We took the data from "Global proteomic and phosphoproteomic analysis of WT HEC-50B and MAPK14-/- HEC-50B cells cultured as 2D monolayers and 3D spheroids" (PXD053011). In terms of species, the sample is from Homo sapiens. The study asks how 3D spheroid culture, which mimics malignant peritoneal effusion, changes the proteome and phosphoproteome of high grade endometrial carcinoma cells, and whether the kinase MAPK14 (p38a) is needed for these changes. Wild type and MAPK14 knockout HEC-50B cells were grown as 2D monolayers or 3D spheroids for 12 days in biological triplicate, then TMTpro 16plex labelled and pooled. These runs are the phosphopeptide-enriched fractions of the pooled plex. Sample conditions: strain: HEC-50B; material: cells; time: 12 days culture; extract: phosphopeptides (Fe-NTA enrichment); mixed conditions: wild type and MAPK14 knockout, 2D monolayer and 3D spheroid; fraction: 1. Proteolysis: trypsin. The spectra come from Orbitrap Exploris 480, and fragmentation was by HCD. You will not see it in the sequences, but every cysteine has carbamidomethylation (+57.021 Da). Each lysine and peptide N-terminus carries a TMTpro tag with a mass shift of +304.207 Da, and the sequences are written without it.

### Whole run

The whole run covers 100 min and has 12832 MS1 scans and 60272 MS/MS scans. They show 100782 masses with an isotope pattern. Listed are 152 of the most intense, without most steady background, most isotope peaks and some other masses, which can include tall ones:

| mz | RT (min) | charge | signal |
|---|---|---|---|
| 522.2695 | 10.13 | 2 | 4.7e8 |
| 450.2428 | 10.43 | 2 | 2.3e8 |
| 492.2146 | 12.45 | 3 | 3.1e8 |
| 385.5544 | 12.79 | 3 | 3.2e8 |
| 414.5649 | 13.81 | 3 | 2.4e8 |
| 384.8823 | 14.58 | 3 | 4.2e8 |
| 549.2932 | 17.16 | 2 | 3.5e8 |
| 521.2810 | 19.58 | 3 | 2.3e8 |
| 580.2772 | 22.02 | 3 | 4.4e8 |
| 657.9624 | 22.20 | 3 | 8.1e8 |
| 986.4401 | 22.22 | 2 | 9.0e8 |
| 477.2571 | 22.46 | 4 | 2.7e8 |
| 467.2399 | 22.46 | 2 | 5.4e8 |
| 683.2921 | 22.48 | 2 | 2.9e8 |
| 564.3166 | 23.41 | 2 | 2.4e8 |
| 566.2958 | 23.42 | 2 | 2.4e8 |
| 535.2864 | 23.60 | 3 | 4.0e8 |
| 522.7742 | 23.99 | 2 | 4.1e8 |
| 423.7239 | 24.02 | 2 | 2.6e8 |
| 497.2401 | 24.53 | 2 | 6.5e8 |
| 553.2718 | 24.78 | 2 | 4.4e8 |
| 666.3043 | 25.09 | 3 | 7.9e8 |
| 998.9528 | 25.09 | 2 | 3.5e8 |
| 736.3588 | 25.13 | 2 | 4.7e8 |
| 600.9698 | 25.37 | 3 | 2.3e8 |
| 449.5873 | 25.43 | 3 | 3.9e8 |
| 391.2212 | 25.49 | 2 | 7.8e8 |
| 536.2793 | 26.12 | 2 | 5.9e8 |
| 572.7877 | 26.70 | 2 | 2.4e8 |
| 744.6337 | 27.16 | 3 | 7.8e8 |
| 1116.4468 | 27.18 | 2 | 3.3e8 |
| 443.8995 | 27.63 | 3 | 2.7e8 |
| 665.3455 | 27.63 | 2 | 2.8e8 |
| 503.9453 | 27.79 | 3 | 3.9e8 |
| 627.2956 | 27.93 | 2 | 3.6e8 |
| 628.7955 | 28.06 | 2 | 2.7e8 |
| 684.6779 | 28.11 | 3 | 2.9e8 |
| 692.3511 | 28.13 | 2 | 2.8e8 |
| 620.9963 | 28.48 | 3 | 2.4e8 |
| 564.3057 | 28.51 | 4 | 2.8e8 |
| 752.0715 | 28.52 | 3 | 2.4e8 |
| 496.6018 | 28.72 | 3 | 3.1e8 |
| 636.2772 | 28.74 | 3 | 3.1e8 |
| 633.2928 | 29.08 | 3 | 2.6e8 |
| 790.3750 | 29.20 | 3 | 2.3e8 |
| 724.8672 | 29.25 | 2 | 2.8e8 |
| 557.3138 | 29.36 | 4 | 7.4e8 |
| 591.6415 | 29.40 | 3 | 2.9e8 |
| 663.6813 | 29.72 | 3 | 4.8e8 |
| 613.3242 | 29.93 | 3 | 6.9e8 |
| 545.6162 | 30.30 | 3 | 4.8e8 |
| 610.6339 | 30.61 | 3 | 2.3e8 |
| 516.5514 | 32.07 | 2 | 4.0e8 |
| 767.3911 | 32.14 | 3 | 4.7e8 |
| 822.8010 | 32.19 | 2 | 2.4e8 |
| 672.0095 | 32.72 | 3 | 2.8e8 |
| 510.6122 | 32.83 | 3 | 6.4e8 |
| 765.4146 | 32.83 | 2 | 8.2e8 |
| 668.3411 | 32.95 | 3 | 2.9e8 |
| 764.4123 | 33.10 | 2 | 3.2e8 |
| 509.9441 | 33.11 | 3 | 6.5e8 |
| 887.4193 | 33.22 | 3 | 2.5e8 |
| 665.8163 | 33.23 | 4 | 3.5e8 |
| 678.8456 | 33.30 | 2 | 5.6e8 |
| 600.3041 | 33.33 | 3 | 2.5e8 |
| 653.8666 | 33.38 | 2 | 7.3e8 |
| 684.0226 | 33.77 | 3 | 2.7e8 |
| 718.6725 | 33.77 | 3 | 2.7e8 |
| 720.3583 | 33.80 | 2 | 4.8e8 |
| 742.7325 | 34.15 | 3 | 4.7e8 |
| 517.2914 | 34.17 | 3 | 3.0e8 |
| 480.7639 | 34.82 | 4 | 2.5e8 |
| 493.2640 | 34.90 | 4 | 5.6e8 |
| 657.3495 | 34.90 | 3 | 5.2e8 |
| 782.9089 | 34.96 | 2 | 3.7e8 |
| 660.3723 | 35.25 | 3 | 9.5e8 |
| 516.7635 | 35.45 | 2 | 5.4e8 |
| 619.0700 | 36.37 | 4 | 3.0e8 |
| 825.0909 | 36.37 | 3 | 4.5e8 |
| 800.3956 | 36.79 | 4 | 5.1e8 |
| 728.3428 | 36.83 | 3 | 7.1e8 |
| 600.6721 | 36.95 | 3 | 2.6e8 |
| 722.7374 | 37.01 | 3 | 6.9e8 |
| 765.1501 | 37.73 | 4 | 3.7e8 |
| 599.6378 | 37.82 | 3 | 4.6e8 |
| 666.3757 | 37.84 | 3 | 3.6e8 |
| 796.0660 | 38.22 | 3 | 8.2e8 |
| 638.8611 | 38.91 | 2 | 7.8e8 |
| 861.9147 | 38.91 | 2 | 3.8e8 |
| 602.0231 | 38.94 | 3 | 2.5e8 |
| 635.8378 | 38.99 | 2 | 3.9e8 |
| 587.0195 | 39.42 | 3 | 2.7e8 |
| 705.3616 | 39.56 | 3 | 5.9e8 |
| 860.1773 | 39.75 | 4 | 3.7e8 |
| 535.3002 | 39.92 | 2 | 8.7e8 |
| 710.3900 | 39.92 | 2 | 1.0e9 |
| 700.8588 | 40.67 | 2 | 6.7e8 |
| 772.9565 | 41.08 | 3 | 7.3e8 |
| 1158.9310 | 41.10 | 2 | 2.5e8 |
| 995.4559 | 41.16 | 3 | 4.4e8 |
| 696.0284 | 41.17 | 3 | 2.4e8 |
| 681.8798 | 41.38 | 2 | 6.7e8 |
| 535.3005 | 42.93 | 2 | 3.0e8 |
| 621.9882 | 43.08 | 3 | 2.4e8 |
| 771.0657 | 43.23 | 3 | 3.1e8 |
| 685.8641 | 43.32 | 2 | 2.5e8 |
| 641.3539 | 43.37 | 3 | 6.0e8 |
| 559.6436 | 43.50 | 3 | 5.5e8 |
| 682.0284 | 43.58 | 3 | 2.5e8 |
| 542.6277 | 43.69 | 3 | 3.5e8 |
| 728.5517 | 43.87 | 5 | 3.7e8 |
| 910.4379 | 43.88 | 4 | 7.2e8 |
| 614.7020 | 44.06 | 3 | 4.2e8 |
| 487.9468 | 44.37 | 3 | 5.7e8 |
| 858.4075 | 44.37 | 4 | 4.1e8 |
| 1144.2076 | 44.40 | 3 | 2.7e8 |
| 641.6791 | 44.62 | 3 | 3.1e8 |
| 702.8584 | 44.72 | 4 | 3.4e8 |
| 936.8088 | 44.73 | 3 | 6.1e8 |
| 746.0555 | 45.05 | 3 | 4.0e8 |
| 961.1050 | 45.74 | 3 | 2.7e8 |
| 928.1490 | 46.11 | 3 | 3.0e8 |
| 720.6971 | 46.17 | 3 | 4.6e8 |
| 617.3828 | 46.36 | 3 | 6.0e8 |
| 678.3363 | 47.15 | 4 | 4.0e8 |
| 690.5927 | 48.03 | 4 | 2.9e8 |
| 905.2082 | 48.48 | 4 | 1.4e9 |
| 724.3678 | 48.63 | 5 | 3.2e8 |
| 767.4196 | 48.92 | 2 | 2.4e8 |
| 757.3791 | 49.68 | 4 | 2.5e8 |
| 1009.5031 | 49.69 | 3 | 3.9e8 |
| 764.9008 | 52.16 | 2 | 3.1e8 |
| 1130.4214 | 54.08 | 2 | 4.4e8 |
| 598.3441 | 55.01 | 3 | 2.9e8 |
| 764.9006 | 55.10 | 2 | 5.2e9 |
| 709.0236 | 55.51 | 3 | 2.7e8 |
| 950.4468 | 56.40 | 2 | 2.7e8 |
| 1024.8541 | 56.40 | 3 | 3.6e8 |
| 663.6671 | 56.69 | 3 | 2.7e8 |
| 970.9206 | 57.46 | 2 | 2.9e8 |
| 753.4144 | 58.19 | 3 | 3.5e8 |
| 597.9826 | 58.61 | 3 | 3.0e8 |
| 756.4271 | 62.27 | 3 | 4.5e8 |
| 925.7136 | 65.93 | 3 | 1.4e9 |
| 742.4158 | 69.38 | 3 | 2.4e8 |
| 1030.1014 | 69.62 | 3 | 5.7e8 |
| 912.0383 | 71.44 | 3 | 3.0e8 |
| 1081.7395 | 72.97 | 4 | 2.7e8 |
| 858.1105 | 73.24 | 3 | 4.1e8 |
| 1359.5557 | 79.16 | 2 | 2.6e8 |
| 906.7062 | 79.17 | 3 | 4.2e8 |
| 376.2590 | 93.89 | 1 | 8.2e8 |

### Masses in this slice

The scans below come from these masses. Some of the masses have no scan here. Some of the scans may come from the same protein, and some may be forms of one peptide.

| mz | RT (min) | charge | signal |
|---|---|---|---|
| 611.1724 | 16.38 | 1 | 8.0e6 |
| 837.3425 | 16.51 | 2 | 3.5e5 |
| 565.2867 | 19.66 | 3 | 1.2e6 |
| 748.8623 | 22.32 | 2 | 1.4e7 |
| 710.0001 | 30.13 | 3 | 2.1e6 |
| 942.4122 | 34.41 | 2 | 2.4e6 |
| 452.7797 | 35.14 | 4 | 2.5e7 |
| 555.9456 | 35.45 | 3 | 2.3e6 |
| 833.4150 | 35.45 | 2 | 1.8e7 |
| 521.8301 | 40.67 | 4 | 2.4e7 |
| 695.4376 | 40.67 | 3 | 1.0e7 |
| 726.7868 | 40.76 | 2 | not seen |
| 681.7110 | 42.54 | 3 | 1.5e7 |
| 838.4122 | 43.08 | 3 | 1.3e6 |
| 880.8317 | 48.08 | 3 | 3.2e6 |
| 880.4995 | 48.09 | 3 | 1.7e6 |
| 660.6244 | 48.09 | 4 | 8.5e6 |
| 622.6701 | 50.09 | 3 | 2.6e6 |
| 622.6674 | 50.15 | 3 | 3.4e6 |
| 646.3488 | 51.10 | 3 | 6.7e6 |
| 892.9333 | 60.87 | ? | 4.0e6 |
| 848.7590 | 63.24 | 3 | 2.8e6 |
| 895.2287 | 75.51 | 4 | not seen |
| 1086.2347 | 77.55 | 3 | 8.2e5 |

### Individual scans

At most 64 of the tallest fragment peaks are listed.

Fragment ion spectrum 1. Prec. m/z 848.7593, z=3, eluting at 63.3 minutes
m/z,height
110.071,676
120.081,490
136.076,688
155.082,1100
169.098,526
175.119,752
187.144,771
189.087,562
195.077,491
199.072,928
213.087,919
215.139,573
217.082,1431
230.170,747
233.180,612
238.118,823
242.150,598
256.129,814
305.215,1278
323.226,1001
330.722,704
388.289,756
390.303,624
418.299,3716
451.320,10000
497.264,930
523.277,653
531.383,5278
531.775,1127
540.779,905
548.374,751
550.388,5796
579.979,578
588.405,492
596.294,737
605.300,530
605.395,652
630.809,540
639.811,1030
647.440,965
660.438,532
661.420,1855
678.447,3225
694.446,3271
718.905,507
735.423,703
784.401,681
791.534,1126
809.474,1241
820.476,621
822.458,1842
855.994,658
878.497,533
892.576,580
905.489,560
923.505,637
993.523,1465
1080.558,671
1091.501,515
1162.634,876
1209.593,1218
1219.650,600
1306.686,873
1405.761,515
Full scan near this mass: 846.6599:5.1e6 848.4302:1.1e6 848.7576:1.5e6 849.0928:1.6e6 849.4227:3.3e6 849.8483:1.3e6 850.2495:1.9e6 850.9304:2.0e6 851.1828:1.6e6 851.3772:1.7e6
Ion assignments: 451.32 y_1 | 550.39 y_2 | 678.45 y_3 | 791.53 y_4 | 892.58 y_5 | 418.30 b_1 | 531.38 b_2 | 694.45 b_3 | 809.47 b_4 | 1091.50 b_6 | 660.44 y_3-H2O | 661.42 y_3-NH3 | 878.50 b_5-H3PO4 | 993.52 b_6-H3PO4 | 1080.56 b_7-H3PO4 | 1209.59 b_8-H3PO4 | 390.30 a_1 | 187.14 internal TL-CO | 189.09 internal SE-CO | 199.07 internal SE-H2O | 215.14 internal TL | 217.08 internal SE | 242.15 internal LQ | 136.08 Imm-Y | 305.22 whole tag
Assignment: IIYDS(ph)DSESEETLQVK (prob. 98%)
Source protein: Replication factor C subunit 1 (RFC1, P35251)

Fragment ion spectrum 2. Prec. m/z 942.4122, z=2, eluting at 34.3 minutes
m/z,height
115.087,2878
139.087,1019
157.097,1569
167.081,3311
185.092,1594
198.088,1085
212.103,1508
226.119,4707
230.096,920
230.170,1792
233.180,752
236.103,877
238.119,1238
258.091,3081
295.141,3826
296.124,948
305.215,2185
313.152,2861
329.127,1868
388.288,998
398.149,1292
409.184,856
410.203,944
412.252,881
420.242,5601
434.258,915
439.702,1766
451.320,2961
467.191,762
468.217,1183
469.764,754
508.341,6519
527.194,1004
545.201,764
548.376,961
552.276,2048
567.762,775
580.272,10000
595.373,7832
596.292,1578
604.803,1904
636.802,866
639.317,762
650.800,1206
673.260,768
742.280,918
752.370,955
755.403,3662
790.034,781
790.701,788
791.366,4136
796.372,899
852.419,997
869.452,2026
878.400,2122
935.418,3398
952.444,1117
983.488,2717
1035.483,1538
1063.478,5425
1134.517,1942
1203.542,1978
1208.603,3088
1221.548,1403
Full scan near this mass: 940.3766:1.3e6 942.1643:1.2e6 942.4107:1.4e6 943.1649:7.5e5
Ion assignments: 451.32 y_1 | 420.24 b_1 | 1203.54 y_8-H3PO4 | 305.22 whole tag
Assignment: DYDAMGS(ph)QT(ph)K (prob. 50%); else DY(ph)DAMGS(ph)QTK (prob. 25%); else DY(ph)DAMGSQT(ph)K (prob. 15%)
Source protein: RuvB-like 2 (RUVBL2, Q9Y230)

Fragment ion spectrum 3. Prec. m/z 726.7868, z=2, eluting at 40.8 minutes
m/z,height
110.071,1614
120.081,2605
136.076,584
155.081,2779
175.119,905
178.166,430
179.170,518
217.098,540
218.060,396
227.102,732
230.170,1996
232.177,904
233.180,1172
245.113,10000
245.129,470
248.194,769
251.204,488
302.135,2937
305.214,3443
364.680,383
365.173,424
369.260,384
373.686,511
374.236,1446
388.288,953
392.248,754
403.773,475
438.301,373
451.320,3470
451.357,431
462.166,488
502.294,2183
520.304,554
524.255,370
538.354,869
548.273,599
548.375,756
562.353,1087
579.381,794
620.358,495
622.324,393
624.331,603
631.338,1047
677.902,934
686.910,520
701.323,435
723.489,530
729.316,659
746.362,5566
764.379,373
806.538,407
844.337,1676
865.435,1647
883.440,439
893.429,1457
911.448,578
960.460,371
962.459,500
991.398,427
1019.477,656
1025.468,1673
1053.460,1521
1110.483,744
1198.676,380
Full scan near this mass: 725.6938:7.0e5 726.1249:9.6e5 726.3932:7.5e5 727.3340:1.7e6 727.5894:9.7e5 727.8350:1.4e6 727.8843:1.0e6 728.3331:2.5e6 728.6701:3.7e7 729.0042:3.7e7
Ion assignments: 245.11 y_2 | 302.14 y_3 | 462.17 y_4 | 729.32 b_3 | 844.34 b_4 | 991.40 b_5 | 227.10 y_2-H2O | 502.29 b_2-H3PO4 | 631.34 b_3-H3PO4 | 746.36 b_4-H3PO4 | 893.43 b_5-H3PO4 | 1053.46 b_6-H3PO4 | 1110.48 b_7-H3PO4 | 701.32 a_3 | 155.08 internal GP | 218.06 internal CG | 120.08 Imm-F | 305.21 whole tag
Assignment: S(ph)QEDFCGPE (prob. 99%)
Source protein: Denticleless protein homolog (DTL, Q9NZJ0)

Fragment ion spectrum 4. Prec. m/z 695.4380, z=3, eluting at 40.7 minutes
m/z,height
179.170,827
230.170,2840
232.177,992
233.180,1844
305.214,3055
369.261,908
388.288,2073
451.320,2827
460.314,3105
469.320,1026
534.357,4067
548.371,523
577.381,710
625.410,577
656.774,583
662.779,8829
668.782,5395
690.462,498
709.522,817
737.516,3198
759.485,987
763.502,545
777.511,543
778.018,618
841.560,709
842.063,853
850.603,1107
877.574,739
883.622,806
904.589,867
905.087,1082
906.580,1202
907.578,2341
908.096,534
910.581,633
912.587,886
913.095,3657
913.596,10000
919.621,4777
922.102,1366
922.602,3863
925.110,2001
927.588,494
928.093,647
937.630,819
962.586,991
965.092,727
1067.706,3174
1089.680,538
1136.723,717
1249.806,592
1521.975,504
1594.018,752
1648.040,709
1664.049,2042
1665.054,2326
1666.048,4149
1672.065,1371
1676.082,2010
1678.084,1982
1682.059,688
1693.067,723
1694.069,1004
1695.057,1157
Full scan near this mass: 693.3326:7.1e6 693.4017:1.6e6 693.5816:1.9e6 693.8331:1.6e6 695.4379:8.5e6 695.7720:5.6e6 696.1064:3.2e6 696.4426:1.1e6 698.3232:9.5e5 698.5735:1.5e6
Ion assignments: 451.32 y_1 | 883.62 y_2 | 1067.71 y_4 | 534.36 y_4 2+ | 737.52 b_1 | 369.26 b_1 2+ | 850.60 b_2 | 1136.72 y_5-H3PO4 | 1249.81 y_6-H3PO4 | 625.41 y_6-H3PO4 2+ | 919.62 b_3-H3PO4 | 460.31 b_3-H3PO4 2+ | 709.52 a_1 | 662.78 precursor-H3PO4 3+ | 305.21 whole tag
Assignment: KIS(ph)PSKK (prob. 98%)
Source protein: Replication factor C subunit 1 (RFC1, P35251)

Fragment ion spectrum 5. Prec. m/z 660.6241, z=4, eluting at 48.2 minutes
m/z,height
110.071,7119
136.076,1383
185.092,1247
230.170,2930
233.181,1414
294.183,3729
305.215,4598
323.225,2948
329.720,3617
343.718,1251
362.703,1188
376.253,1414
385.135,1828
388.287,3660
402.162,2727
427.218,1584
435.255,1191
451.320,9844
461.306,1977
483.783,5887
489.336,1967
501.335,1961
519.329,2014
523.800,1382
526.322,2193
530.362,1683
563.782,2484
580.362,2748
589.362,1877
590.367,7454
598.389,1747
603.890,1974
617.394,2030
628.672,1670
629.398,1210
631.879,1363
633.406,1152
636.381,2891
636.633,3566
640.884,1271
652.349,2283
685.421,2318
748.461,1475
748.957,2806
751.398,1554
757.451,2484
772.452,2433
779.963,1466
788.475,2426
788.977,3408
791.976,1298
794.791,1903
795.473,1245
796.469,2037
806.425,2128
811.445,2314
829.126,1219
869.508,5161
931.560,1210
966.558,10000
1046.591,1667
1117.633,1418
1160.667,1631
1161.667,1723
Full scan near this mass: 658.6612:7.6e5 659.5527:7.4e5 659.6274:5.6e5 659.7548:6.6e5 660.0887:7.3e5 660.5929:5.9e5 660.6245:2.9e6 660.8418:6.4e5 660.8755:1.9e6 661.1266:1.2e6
Ion assignments: 451.32 y_1 | 598.39 y_2 | 685.42 y_3 | 772.45 y_4 | 869.51 y_5 | 435.26 y_5 2+ | 966.56 y_6 | 483.78 y_6 2+ | 748.46 y_8 2+ | 791.98 y_9 2+ | 294.18 b_3-H3PO4 2+ | 343.72 b_4-H3PO4 2+ | 427.22 b_5-H2O 2+ | 1046.59 b_8-H3PO4 | 523.80 b_8-H3PO4 2+ | 563.78 b_8-H2O 2+ | 788.48 b_10-H3PO4 2+ | 617.39 internal SPK | 305.22 whole tag | 788.98 b_10-H3PO4 2+ 13C
Assignment: RGS(ph)VSSVSPKPPSSFK (prob. 98%)
Source protein: Denticleless protein homolog (DTL, Q9NZJ0)

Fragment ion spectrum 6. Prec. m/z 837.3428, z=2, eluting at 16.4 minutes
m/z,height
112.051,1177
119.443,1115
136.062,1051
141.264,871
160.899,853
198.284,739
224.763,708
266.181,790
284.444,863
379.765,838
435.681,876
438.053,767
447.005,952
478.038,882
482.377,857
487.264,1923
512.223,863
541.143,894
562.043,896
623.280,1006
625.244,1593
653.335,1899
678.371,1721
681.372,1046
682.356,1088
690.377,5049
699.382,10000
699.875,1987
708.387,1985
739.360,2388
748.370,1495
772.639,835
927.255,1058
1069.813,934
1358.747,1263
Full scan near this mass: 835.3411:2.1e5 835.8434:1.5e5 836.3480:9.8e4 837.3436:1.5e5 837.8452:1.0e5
Ion assignments: none made
Assignment: not identified

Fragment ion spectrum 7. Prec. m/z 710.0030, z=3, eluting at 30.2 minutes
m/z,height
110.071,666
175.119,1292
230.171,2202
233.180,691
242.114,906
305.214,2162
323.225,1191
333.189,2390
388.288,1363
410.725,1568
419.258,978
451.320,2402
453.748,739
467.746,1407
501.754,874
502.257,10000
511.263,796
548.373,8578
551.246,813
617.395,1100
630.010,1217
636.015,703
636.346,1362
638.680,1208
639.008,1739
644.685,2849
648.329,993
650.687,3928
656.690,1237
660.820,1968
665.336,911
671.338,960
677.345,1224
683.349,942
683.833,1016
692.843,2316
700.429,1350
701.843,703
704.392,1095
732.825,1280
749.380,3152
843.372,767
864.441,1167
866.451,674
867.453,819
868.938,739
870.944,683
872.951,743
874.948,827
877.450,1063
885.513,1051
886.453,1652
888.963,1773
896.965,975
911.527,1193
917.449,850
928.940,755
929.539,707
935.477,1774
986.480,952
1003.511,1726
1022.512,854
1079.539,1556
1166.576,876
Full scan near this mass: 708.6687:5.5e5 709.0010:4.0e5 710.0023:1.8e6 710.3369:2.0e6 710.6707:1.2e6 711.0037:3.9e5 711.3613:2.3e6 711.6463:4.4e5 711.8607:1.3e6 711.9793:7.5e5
Ion assignments: 451.32 y_1 | 548.37 y_2 | 732.83 y_9 2+ | 419.26 b_1 | 410.73 b_5 2+ | 467.75 b_6 2+ | 551.25 b_7 2+ | 617.40 y_3-H3PO4 | 929.54 y_6-H3PO4 | 1003.51 b_7-H3PO4 | 502.26 b_7-H3PO4 2+ | 677.35 precursor-H3PO4 3+ | 305.21 whole tag
Assignment: NGGMRNS(ph)PNTS(ph)PK (prob. 95%)
Source protein: Calcium-activated potassium channel subunit alpha-1 (KCNMA1, Q12791)

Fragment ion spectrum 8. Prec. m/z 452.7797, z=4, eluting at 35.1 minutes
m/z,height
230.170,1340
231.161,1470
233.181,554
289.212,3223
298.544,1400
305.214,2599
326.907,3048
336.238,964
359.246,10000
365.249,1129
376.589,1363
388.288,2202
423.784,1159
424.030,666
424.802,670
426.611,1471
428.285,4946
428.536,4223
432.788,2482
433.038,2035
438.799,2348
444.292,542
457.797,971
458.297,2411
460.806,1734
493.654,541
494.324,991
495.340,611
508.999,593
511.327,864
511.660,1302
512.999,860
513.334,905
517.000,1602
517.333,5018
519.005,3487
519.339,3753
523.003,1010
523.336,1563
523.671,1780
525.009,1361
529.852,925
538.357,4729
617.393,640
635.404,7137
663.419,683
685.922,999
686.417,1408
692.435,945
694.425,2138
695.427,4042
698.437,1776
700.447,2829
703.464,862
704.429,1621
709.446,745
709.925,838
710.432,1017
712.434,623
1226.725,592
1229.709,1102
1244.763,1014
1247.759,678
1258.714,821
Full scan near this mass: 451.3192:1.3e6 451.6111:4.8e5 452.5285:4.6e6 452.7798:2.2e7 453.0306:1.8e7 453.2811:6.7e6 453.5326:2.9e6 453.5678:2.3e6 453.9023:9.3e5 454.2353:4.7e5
Ion assignments: 538.36 y_2 | 635.40 y_3 | 231.16 b_1 2+ | 298.54 b_2 3+ | 336.24 b_3 3+ | 617.39 y_3-H2O | 704.43 y_4-H3PO4 | 438.80 b_2-NH3 2+ | 495.34 b_3-NH3 2+ | 428.29 precursor-H3PO4 4+ | 305.21 whole tag | 428.54 precursor-H3PO4 4+ 13C
Assignment: RKIS(ph)PSK (prob. 60%)
Source protein: Replication factor C subunit 1 (RFC1, P35251), if the peptide is right

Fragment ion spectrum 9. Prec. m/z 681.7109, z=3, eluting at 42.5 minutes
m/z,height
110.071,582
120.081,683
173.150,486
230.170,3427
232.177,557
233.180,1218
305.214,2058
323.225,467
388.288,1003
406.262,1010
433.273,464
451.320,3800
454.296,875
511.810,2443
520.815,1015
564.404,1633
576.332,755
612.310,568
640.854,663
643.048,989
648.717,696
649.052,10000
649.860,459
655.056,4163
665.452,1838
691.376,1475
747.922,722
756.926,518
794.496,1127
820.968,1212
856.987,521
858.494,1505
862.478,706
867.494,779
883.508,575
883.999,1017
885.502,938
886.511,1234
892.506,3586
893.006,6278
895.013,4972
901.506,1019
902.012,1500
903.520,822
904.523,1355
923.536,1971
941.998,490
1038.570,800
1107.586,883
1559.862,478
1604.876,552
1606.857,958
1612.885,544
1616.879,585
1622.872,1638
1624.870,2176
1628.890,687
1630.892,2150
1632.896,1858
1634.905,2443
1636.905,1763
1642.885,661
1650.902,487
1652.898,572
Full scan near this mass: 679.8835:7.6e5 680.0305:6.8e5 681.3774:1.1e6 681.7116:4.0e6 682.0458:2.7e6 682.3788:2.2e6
Ion assignments: 451.32 y_1 | 564.40 y_2 | 665.45 y_3 | 794.50 y_4 | 923.54 y_5 | 1038.57 y_6 | 406.26 b_1 | 1107.59 y_7-H3PO4 | 454.30 b_3-H3PO4 2+ | 511.81 b_4-H3PO4 2+ | 576.33 b_5-H3PO4 2+ | 640.85 b_6-H3PO4 2+ | 691.38 b_7-H3PO4 2+ | 747.92 b_8-H3PO4 2+ | 649.05 precursor-H3PO4 3+ | 305.21 whole tag
Assignment: TKS(ph)DEETLK (prob. 98%)
Source protein: Replication factor C subunit 1 (RFC1, P35251)

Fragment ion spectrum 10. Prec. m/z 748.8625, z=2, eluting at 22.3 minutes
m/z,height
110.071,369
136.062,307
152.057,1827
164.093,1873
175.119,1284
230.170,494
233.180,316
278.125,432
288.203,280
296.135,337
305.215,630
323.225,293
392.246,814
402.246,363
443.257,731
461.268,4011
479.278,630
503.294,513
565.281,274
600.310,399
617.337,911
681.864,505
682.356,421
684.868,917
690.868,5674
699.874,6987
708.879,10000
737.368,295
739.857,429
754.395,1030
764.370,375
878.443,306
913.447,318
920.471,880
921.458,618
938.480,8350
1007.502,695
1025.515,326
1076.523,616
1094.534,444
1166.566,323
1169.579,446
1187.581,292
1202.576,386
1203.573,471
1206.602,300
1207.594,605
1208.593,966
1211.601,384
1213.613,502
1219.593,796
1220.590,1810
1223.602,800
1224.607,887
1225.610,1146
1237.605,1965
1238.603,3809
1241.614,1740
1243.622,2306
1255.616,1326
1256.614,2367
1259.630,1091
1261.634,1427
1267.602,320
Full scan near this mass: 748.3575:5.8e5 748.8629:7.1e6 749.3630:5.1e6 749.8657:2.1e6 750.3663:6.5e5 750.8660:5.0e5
Ion assignments: 175.12 y_1 | 392.25 b_1 | 479.28 b_2 | 920.47 b_7 | 461.27 b_2-H2O | 739.86 precursor-H2O 2+ | 305.22 whole tag
Assignment: SSSPAGETEGDR (prob. 50%)
Source protein: Death-inducer obliterator 1 (DIDO1, Q9BTC0), if the peptide is right

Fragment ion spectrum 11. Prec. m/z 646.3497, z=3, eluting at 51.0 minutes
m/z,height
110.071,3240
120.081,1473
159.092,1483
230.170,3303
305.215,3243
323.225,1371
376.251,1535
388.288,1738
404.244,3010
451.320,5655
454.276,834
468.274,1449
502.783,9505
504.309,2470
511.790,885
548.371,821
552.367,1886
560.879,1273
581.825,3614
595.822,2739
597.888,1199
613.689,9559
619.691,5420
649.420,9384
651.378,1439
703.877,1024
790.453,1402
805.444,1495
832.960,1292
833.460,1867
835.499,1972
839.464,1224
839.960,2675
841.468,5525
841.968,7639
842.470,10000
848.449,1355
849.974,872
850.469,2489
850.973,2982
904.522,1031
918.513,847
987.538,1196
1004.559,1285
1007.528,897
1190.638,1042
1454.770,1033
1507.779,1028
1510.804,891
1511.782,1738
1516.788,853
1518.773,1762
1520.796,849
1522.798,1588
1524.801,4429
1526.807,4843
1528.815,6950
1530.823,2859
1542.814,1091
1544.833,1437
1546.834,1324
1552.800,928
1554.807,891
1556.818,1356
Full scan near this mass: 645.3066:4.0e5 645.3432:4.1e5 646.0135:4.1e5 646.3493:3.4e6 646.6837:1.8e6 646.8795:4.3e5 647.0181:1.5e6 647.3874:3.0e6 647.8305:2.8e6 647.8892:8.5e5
Ion assignments: 451.32 y_1 | 552.37 y_2 | 649.42 y_3 | 835.50 y_4 | 376.25 b_1 | 504.31 b_2 | 651.38 b_3 | 404.24 b_4 2+ | 468.27 b_5 2+ | 904.52 y_5-H3PO4 | 790.45 b_4-NH3 | 918.51 b_5-NH3 | 1004.56 b_6-H3PO4 | 502.78 b_6-H3PO4 2+ | 1190.64 b_7-H3PO4 | 595.82 b_7-H3PO4 2+ | 613.69 precursor-H3PO4 3+ | 120.08 Imm-F | 159.09 Imm-W | 305.22 whole tag
Assignment: AQFRQS(ph)WPTK (prob. 99%)
Source protein: SNF-related serine/threonine-protein kinase (SNRK, Q9NRH2)

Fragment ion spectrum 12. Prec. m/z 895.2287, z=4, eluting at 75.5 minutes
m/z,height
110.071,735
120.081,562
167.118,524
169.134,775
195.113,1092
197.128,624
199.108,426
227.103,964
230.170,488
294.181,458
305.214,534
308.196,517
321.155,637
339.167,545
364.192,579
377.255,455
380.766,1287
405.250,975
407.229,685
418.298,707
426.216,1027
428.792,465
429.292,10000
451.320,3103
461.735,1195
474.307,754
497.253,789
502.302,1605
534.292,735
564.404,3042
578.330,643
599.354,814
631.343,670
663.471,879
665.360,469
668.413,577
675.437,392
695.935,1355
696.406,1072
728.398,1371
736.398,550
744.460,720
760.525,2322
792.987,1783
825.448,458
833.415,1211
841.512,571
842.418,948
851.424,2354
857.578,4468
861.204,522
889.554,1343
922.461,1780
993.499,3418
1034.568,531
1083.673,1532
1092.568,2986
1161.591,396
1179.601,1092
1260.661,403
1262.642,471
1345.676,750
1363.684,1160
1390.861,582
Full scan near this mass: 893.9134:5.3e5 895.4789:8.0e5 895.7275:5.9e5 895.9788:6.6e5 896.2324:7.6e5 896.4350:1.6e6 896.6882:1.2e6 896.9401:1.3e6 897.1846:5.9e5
Ion assignments: 451.32 y_1 | 564.40 y_2 | 663.47 y_3 | 760.53 y_4 | 380.77 y_4 2+ | 857.58 y_5 | 429.29 y_5 2+ | 1083.67 y_7 | 1390.86 y_10 | 695.94 y_10 2+ | 744.46 y_11 2+ | 792.99 y_12 2+ | 841.51 y_13 2+ | 418.30 b_1 | 578.33 b_2 | 665.36 b_3 | 736.40 b_4 | 851.42 b_5 | 922.46 b_6 | 993.50 b_7 | 1092.57 b_8 | 1179.60 b_9 | 833.42 b_5-H2O | 1161.59 b_9-H2O | 1262.64 b_10-H2O | 1363.68 b_11-H2O | 167.12 internal PP-CO | 169.13 internal PV-CO | 195.11 internal PP | 197.13 internal PV | 199.11 internal TP | 227.10 internal PE | 294.18 internal PPV | 308.20 internal PPL | 405.25 internal PPPL | 502.30 internal PPPPL | 534.29 internal PPLPE | 599.35 internal PPPPPL | 631.34 internal PPPLPE | 305.21 whole tag
Assignment: LCSADAAVSTTPPGS(ph)PPPPPPLPEPPVLK (prob. 55%); else LCSADAAVSTT(ph)PPGSPPPPPPLPEPPVLK (prob. 30%); else LCSADAAVST(ph)TPPGSPPPPPPLPEPPVLK (prob. 10%)
Source protein: Death-inducer obliterator 1 (DIDO1, Q9BTC0)

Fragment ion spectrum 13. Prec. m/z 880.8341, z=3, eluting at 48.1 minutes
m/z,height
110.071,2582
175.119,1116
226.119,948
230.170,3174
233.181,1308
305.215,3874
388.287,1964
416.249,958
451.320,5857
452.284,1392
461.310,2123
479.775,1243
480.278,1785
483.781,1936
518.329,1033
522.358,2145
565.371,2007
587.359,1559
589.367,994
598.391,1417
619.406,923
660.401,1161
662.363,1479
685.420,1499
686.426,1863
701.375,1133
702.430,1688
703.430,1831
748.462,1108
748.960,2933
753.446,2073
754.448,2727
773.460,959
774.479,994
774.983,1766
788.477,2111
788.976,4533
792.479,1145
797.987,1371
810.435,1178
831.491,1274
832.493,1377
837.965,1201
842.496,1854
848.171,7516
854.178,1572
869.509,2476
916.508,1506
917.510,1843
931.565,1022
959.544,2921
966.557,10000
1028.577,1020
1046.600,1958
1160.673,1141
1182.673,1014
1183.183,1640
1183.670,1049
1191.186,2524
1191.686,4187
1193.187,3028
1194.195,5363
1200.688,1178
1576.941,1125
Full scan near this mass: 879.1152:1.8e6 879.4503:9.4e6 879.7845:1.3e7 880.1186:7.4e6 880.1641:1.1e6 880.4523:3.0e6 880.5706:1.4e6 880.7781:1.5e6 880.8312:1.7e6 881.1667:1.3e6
Ion assignments: 451.32 y_1 | 598.39 y_2 | 685.42 y_3 | 869.51 y_5 | 966.56 y_6 | 483.78 y_6 2+ | 748.46 y_8 2+ | 461.31 b_1 | 518.33 b_2 | 754.45 y_4-H2O | 832.49 y_10-H2O 2+ | 587.36 b_3-H3PO4 | 686.43 b_4-H3PO4 | 773.46 b_5-H3PO4 | 959.54 b_7-H3PO4 | 480.28 b_7-H3PO4 2+ | 1046.60 b_8-H3PO4 | 788.48 b_10-H3PO4 2+ | 305.22 whole tag | 748.96 y_8 2+ 13C | 788.98 b_10-H3PO4 2+ 13C
Assignment: RGS(ph)VSSVSPKPPSSFK isolated at M+1 (prob. 45%); else RGSVS(ph)SVSPKPPSSFK isolated at M+1 (prob. 25%); else RGSVSS(ph)VSPKPPSSFK isolated at M+1 (prob. 15%); else RGSVSSVS(ph)PKPPSSFK isolated at M+1 (prob. 10%)
Source protein: Denticleless protein homolog (DTL, Q9NZJ0)

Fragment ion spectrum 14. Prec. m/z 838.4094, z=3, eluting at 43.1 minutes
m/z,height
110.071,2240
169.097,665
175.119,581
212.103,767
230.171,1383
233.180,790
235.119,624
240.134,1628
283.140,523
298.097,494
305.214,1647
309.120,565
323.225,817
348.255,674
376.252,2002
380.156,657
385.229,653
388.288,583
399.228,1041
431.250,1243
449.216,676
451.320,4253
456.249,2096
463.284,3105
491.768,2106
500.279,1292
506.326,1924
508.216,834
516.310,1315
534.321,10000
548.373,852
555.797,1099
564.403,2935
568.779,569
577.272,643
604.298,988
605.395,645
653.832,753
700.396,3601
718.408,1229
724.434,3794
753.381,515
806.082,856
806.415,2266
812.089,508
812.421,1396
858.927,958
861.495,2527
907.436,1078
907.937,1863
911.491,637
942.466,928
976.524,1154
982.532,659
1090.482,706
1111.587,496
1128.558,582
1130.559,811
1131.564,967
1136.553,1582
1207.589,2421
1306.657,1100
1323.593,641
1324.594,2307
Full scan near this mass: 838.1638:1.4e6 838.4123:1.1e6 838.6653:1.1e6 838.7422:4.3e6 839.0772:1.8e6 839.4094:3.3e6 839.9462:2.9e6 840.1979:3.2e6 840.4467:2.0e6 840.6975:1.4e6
Ion assignments: none made
Assignment: none found

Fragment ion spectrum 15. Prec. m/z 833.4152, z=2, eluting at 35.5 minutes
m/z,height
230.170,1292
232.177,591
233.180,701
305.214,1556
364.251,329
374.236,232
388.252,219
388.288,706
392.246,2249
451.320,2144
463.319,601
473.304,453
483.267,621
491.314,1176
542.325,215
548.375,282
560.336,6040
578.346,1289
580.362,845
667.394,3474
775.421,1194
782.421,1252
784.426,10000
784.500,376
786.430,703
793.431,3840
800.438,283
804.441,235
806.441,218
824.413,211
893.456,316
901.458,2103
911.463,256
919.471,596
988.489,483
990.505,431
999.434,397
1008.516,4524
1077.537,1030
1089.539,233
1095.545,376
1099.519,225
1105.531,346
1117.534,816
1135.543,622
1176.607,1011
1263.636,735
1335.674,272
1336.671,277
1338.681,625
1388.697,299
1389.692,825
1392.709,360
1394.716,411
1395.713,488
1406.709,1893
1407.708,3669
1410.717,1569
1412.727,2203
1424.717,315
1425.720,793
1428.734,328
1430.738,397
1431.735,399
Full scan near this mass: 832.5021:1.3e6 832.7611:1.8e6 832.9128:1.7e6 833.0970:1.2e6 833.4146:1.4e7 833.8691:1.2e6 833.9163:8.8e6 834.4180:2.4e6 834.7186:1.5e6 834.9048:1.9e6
Ion assignments: 451.32 y_1 | 580.36 y_2 | 667.39 y_3 | 782.42 y_4 | 911.46 y_5 | 1008.52 y_6 | 392.25 b_1 | 491.31 b_2 | 999.43 b_6 | 893.46 y_5-H2O | 990.51 y_6-H2O | 1077.54 y_7-H3PO4 | 1176.61 y_8-H3PO4 | 473.30 b_2-H2O | 560.34 b_3-H3PO4 | 786.43 b_5-H3PO4 | 901.46 b_6-H3PO4 | 988.49 b_7-H3PO4 | 1117.53 b_8-H3PO4 | 364.25 a_1 | 463.32 a_2 | 784.43 precursor-H3PO4 2+ | 824.41 precursor-H2O 2+ | 305.21 whole tag
Assignment: SVS(ph)PEDSEK (prob. 99%)
Source protein: Replication factor C subunit 1 (RFC1, P35251)

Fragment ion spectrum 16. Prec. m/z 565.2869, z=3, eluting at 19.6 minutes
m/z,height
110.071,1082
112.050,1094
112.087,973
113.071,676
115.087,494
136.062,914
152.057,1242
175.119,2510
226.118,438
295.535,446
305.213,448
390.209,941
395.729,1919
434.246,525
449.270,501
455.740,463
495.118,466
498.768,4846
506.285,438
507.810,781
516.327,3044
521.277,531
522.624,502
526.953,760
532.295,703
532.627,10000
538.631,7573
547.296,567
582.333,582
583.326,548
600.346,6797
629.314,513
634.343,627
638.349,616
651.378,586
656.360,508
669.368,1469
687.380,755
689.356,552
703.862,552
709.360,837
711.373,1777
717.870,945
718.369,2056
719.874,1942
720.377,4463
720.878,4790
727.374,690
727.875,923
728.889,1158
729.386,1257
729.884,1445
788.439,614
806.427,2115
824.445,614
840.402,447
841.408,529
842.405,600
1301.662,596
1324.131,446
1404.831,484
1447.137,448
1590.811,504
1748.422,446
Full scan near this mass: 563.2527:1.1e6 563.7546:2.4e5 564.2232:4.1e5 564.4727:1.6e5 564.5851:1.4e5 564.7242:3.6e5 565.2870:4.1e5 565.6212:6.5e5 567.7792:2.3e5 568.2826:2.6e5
Ion assignments: 175.12 y_1 | 390.21 y_3 | 600.35 y_5 | 449.27 b_2 | 506.29 b_3 | 634.34 b_4 | 395.73 b_5 2+ | 582.33 y_5-H2O | 583.33 y_5-NH3 | 669.37 y_6-H3PO4 | 806.43 y_7-H3PO4 | 455.74 b_6-NH3 2+ | 498.77 b_7-H3PO4 2+ | 547.30 b_8-H3PO4 2+ | 711.37 b_11-H3PO4 2+ | 532.63 precursor-H3PO4 3+ | 110.07 Imm-H | 112.09 Imm-R-NH3 | 305.21 whole tag
Assignment: SGGQRHS(ph)PLSQR (prob. 99%)
Source protein: TANK-binding kinase 1-binding protein 1 (TBKBP1, A7MCY6)

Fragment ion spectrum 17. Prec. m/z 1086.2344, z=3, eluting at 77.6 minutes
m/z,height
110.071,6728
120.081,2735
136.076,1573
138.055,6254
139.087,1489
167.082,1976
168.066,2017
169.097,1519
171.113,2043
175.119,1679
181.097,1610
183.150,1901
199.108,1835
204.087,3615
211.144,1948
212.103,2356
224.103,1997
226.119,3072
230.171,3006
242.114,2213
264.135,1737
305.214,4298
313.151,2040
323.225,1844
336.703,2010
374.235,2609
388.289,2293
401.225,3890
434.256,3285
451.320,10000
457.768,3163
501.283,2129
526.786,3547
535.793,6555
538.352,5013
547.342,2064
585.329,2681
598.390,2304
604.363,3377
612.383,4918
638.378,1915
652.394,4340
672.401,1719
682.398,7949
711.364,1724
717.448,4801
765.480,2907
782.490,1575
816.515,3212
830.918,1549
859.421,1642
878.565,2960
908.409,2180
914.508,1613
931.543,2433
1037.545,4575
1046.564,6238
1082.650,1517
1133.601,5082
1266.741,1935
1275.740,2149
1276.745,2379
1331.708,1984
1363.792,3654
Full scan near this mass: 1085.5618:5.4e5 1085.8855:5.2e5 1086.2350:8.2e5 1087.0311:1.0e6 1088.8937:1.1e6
Ion assignments: 451.32 y_1 | 538.35 y_2 | 652.39 y_3 | 765.48 y_4 | 878.57 y_5 | 1082.65 y_7 | 1266.74 y_9 | 1363.79 y_10 | 682.40 y_10 2+ | 434.26 b_1 | 547.34 b_2 | 604.36 b_3 | 717.45 b_4 | 816.52 b_5 | 931.54 b_6 | 1046.56 b_7 | 1133.60 b_8 | 1331.71 b_10 | 374.24 y_4-H2O 2+ | 914.51 y_16-H3PO4 2+ | 171.11 internal LG | 181.10 internal PT-H2O | 199.11 internal PT | 224.10 internal PGS-H2O | 242.11 internal PGS | 120.08 Imm-F | 305.21 whole tag
Assignment: ELGLVDDSPTPGS(ph)PGSPPSGFLLNSK (prob. 60%); else ELGLVDDSPTPGSPGS(ph)PPSGFLLNSK (prob. 25%)
Source protein: Zinc finger protein GLIS2 (GLIS2, Q9BZE0)

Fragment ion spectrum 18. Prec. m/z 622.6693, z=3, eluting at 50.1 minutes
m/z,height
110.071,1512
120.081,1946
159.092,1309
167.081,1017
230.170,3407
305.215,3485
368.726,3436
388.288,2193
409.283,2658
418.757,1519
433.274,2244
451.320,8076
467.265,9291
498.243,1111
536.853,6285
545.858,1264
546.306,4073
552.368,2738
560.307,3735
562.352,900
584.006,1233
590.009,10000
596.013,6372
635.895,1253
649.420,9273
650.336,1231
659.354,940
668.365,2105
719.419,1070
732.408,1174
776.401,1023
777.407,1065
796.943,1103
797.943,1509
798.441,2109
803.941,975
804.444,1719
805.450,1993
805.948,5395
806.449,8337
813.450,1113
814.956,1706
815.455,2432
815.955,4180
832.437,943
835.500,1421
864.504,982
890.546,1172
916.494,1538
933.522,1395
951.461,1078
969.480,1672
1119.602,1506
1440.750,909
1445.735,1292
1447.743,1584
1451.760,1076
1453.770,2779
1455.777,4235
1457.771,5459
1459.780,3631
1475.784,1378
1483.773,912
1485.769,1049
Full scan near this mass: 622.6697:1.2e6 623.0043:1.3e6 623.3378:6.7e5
Against scan 11, this peptide measures about 71.04 Da lighter. Recurring here: scan 11's y_1, y_2, y_3 and y_4. Shifted by that mass, divided by the ion's charge: that scan's b_2 to 433.27 (b_1 here), b_4 2+ to 368.73 (b_3 2+ here).
Ion assignments: 451.32 y_1 | 552.37 y_2 | 649.42 y_3 | 835.50 y_4 | 433.27 b_1 | 368.73 b_3 2+ | 864.50 b_4 | 719.42 b_3-NH3 | 933.52 b_5-H3PO4 | 467.27 b_5-H3PO4 2+ | 1119.60 b_6-H3PO4 | 560.31 b_6-H3PO4 2+ | 659.35 b_8-H3PO4 2+ | 590.01 precursor-H3PO4 3+ | 120.08 Imm-F | 159.09 Imm-W | 305.22 whole tag
Assignment: QFRQS(ph)WPTK (prob. 98%)
Source protein: SNF-related serine/threonine-protein kinase (SNRK, Q9NRH2)

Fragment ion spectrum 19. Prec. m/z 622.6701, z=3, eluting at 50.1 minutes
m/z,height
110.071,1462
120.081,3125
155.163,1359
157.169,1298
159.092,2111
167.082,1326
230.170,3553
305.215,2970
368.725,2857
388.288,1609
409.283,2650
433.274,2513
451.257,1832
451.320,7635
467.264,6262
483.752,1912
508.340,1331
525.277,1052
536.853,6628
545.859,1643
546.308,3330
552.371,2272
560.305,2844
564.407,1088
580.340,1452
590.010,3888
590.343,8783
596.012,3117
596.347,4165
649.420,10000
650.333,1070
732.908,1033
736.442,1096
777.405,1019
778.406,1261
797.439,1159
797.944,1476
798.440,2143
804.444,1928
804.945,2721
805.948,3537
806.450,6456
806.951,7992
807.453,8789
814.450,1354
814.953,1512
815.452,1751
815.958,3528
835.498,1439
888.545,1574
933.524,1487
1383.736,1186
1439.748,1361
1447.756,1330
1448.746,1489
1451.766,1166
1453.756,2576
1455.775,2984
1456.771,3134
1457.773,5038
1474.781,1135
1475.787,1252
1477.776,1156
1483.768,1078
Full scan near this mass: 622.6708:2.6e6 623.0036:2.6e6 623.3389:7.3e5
The same precursor as scan 18 and at about the same time. Shared peaks include scan 18's b_1, b_3 2+, y_1, y_2, y_3 and y_4.
Ion assignments: 451.32 y_1 | 552.37 y_2 | 649.42 y_3 | 835.50 y_4 | 433.27 b_1 | 580.34 b_2 | 736.44 b_3 | 368.73 b_3 2+ | 933.52 b_5-H3PO4 | 467.26 b_5-H3PO4 2+ | 560.31 b_6-H3PO4 2+ | 590.01 precursor-H3PO4 3+ | 120.08 Imm-F | 159.09 Imm-W | 305.22 whole tag
Assignment: QFRQS(ph)WPTK (prob. 99%)
Source protein: SNF-related serine/threonine-protein kinase (SNRK, Q9NRH2)

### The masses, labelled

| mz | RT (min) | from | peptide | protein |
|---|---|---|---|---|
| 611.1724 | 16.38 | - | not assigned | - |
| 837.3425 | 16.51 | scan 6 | not assigned | - |
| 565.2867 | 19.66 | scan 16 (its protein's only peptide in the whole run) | SGGQRHS(ph)PLSQR | TBKBP1 (rests on one peptide) |
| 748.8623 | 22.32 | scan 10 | SSSPAGETEGDR (only a guess) | DIDO1, if the peptide is right |
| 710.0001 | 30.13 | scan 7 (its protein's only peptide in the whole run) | NGGMRNS(ph)PNTS(ph)PK | KCNMA1 (rests on one peptide) |
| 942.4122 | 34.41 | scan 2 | DYDAMGS(ph)QT(ph)K (site uncertain) | RUVBL2 |
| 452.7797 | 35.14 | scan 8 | RKIS(ph)PSK (uncertain) | RFC1, if the peptide is right |
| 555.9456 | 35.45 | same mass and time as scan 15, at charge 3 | SVS(ph)PEDSEK | RFC1 |
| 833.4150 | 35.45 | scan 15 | SVS(ph)PEDSEK | RFC1 |
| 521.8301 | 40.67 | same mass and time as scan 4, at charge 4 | KIS(ph)PSKK | RFC1 |
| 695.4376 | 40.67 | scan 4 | KIS(ph)PSKK | RFC1 |
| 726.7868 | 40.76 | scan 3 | S(ph)QEDFCGPE | DTL |
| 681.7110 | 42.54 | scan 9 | TKS(ph)DEETLK | RFC1 |
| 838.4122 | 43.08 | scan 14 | not assigned | - |
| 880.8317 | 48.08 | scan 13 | RGS(ph)VSSVSPKPPSSFK isolated at M+1 (site uncertain) | DTL |
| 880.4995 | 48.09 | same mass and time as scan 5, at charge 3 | RGS(ph)VSSVSPKPPSSFK | DTL |
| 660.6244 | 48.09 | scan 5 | RGS(ph)VSSVSPKPPSSFK | DTL |
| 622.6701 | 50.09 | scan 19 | QFRQS(ph)WPTK | SNRK |
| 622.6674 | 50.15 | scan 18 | QFRQS(ph)WPTK | SNRK |
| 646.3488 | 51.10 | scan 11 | AQFRQS(ph)WPTK | SNRK |
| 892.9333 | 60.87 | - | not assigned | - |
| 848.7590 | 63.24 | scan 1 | IIYDS(ph)DSESEETLQVK | RFC1 |
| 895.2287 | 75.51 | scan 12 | LCSADAAVSTTPPGS(ph)PPPPPPLPEPPVLK (site uncertain) | DIDO1 |
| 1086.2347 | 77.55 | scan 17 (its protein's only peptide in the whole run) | ELGLVDDSPTPGS(ph)PGSPPSGFLLNSK (site uncertain) | GLIS2 (rests on one peptide) |

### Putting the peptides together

- Scans 1, 4, 9 and 15: 4 peptides of Replication factor C subunit 1 (RFC1, P35251). These scans cover residues 27-35, 65-80, 366-374 and 516-522 of its 1148 residues. Scan 8 may belong here too.
- Scans 3, 5 and 13: 2 peptides of Denticleless protein homolog (DTL, Q9NZJ0). These scans cover residues 483-498 and 717-725 of its 730 residues.
- Scans 11, 18 and 19: 2 peptides of SNF-related serine/threonine-protein kinase (SNRK, Q9NRH2). These scans cover residues 357-366 of its 765 residues.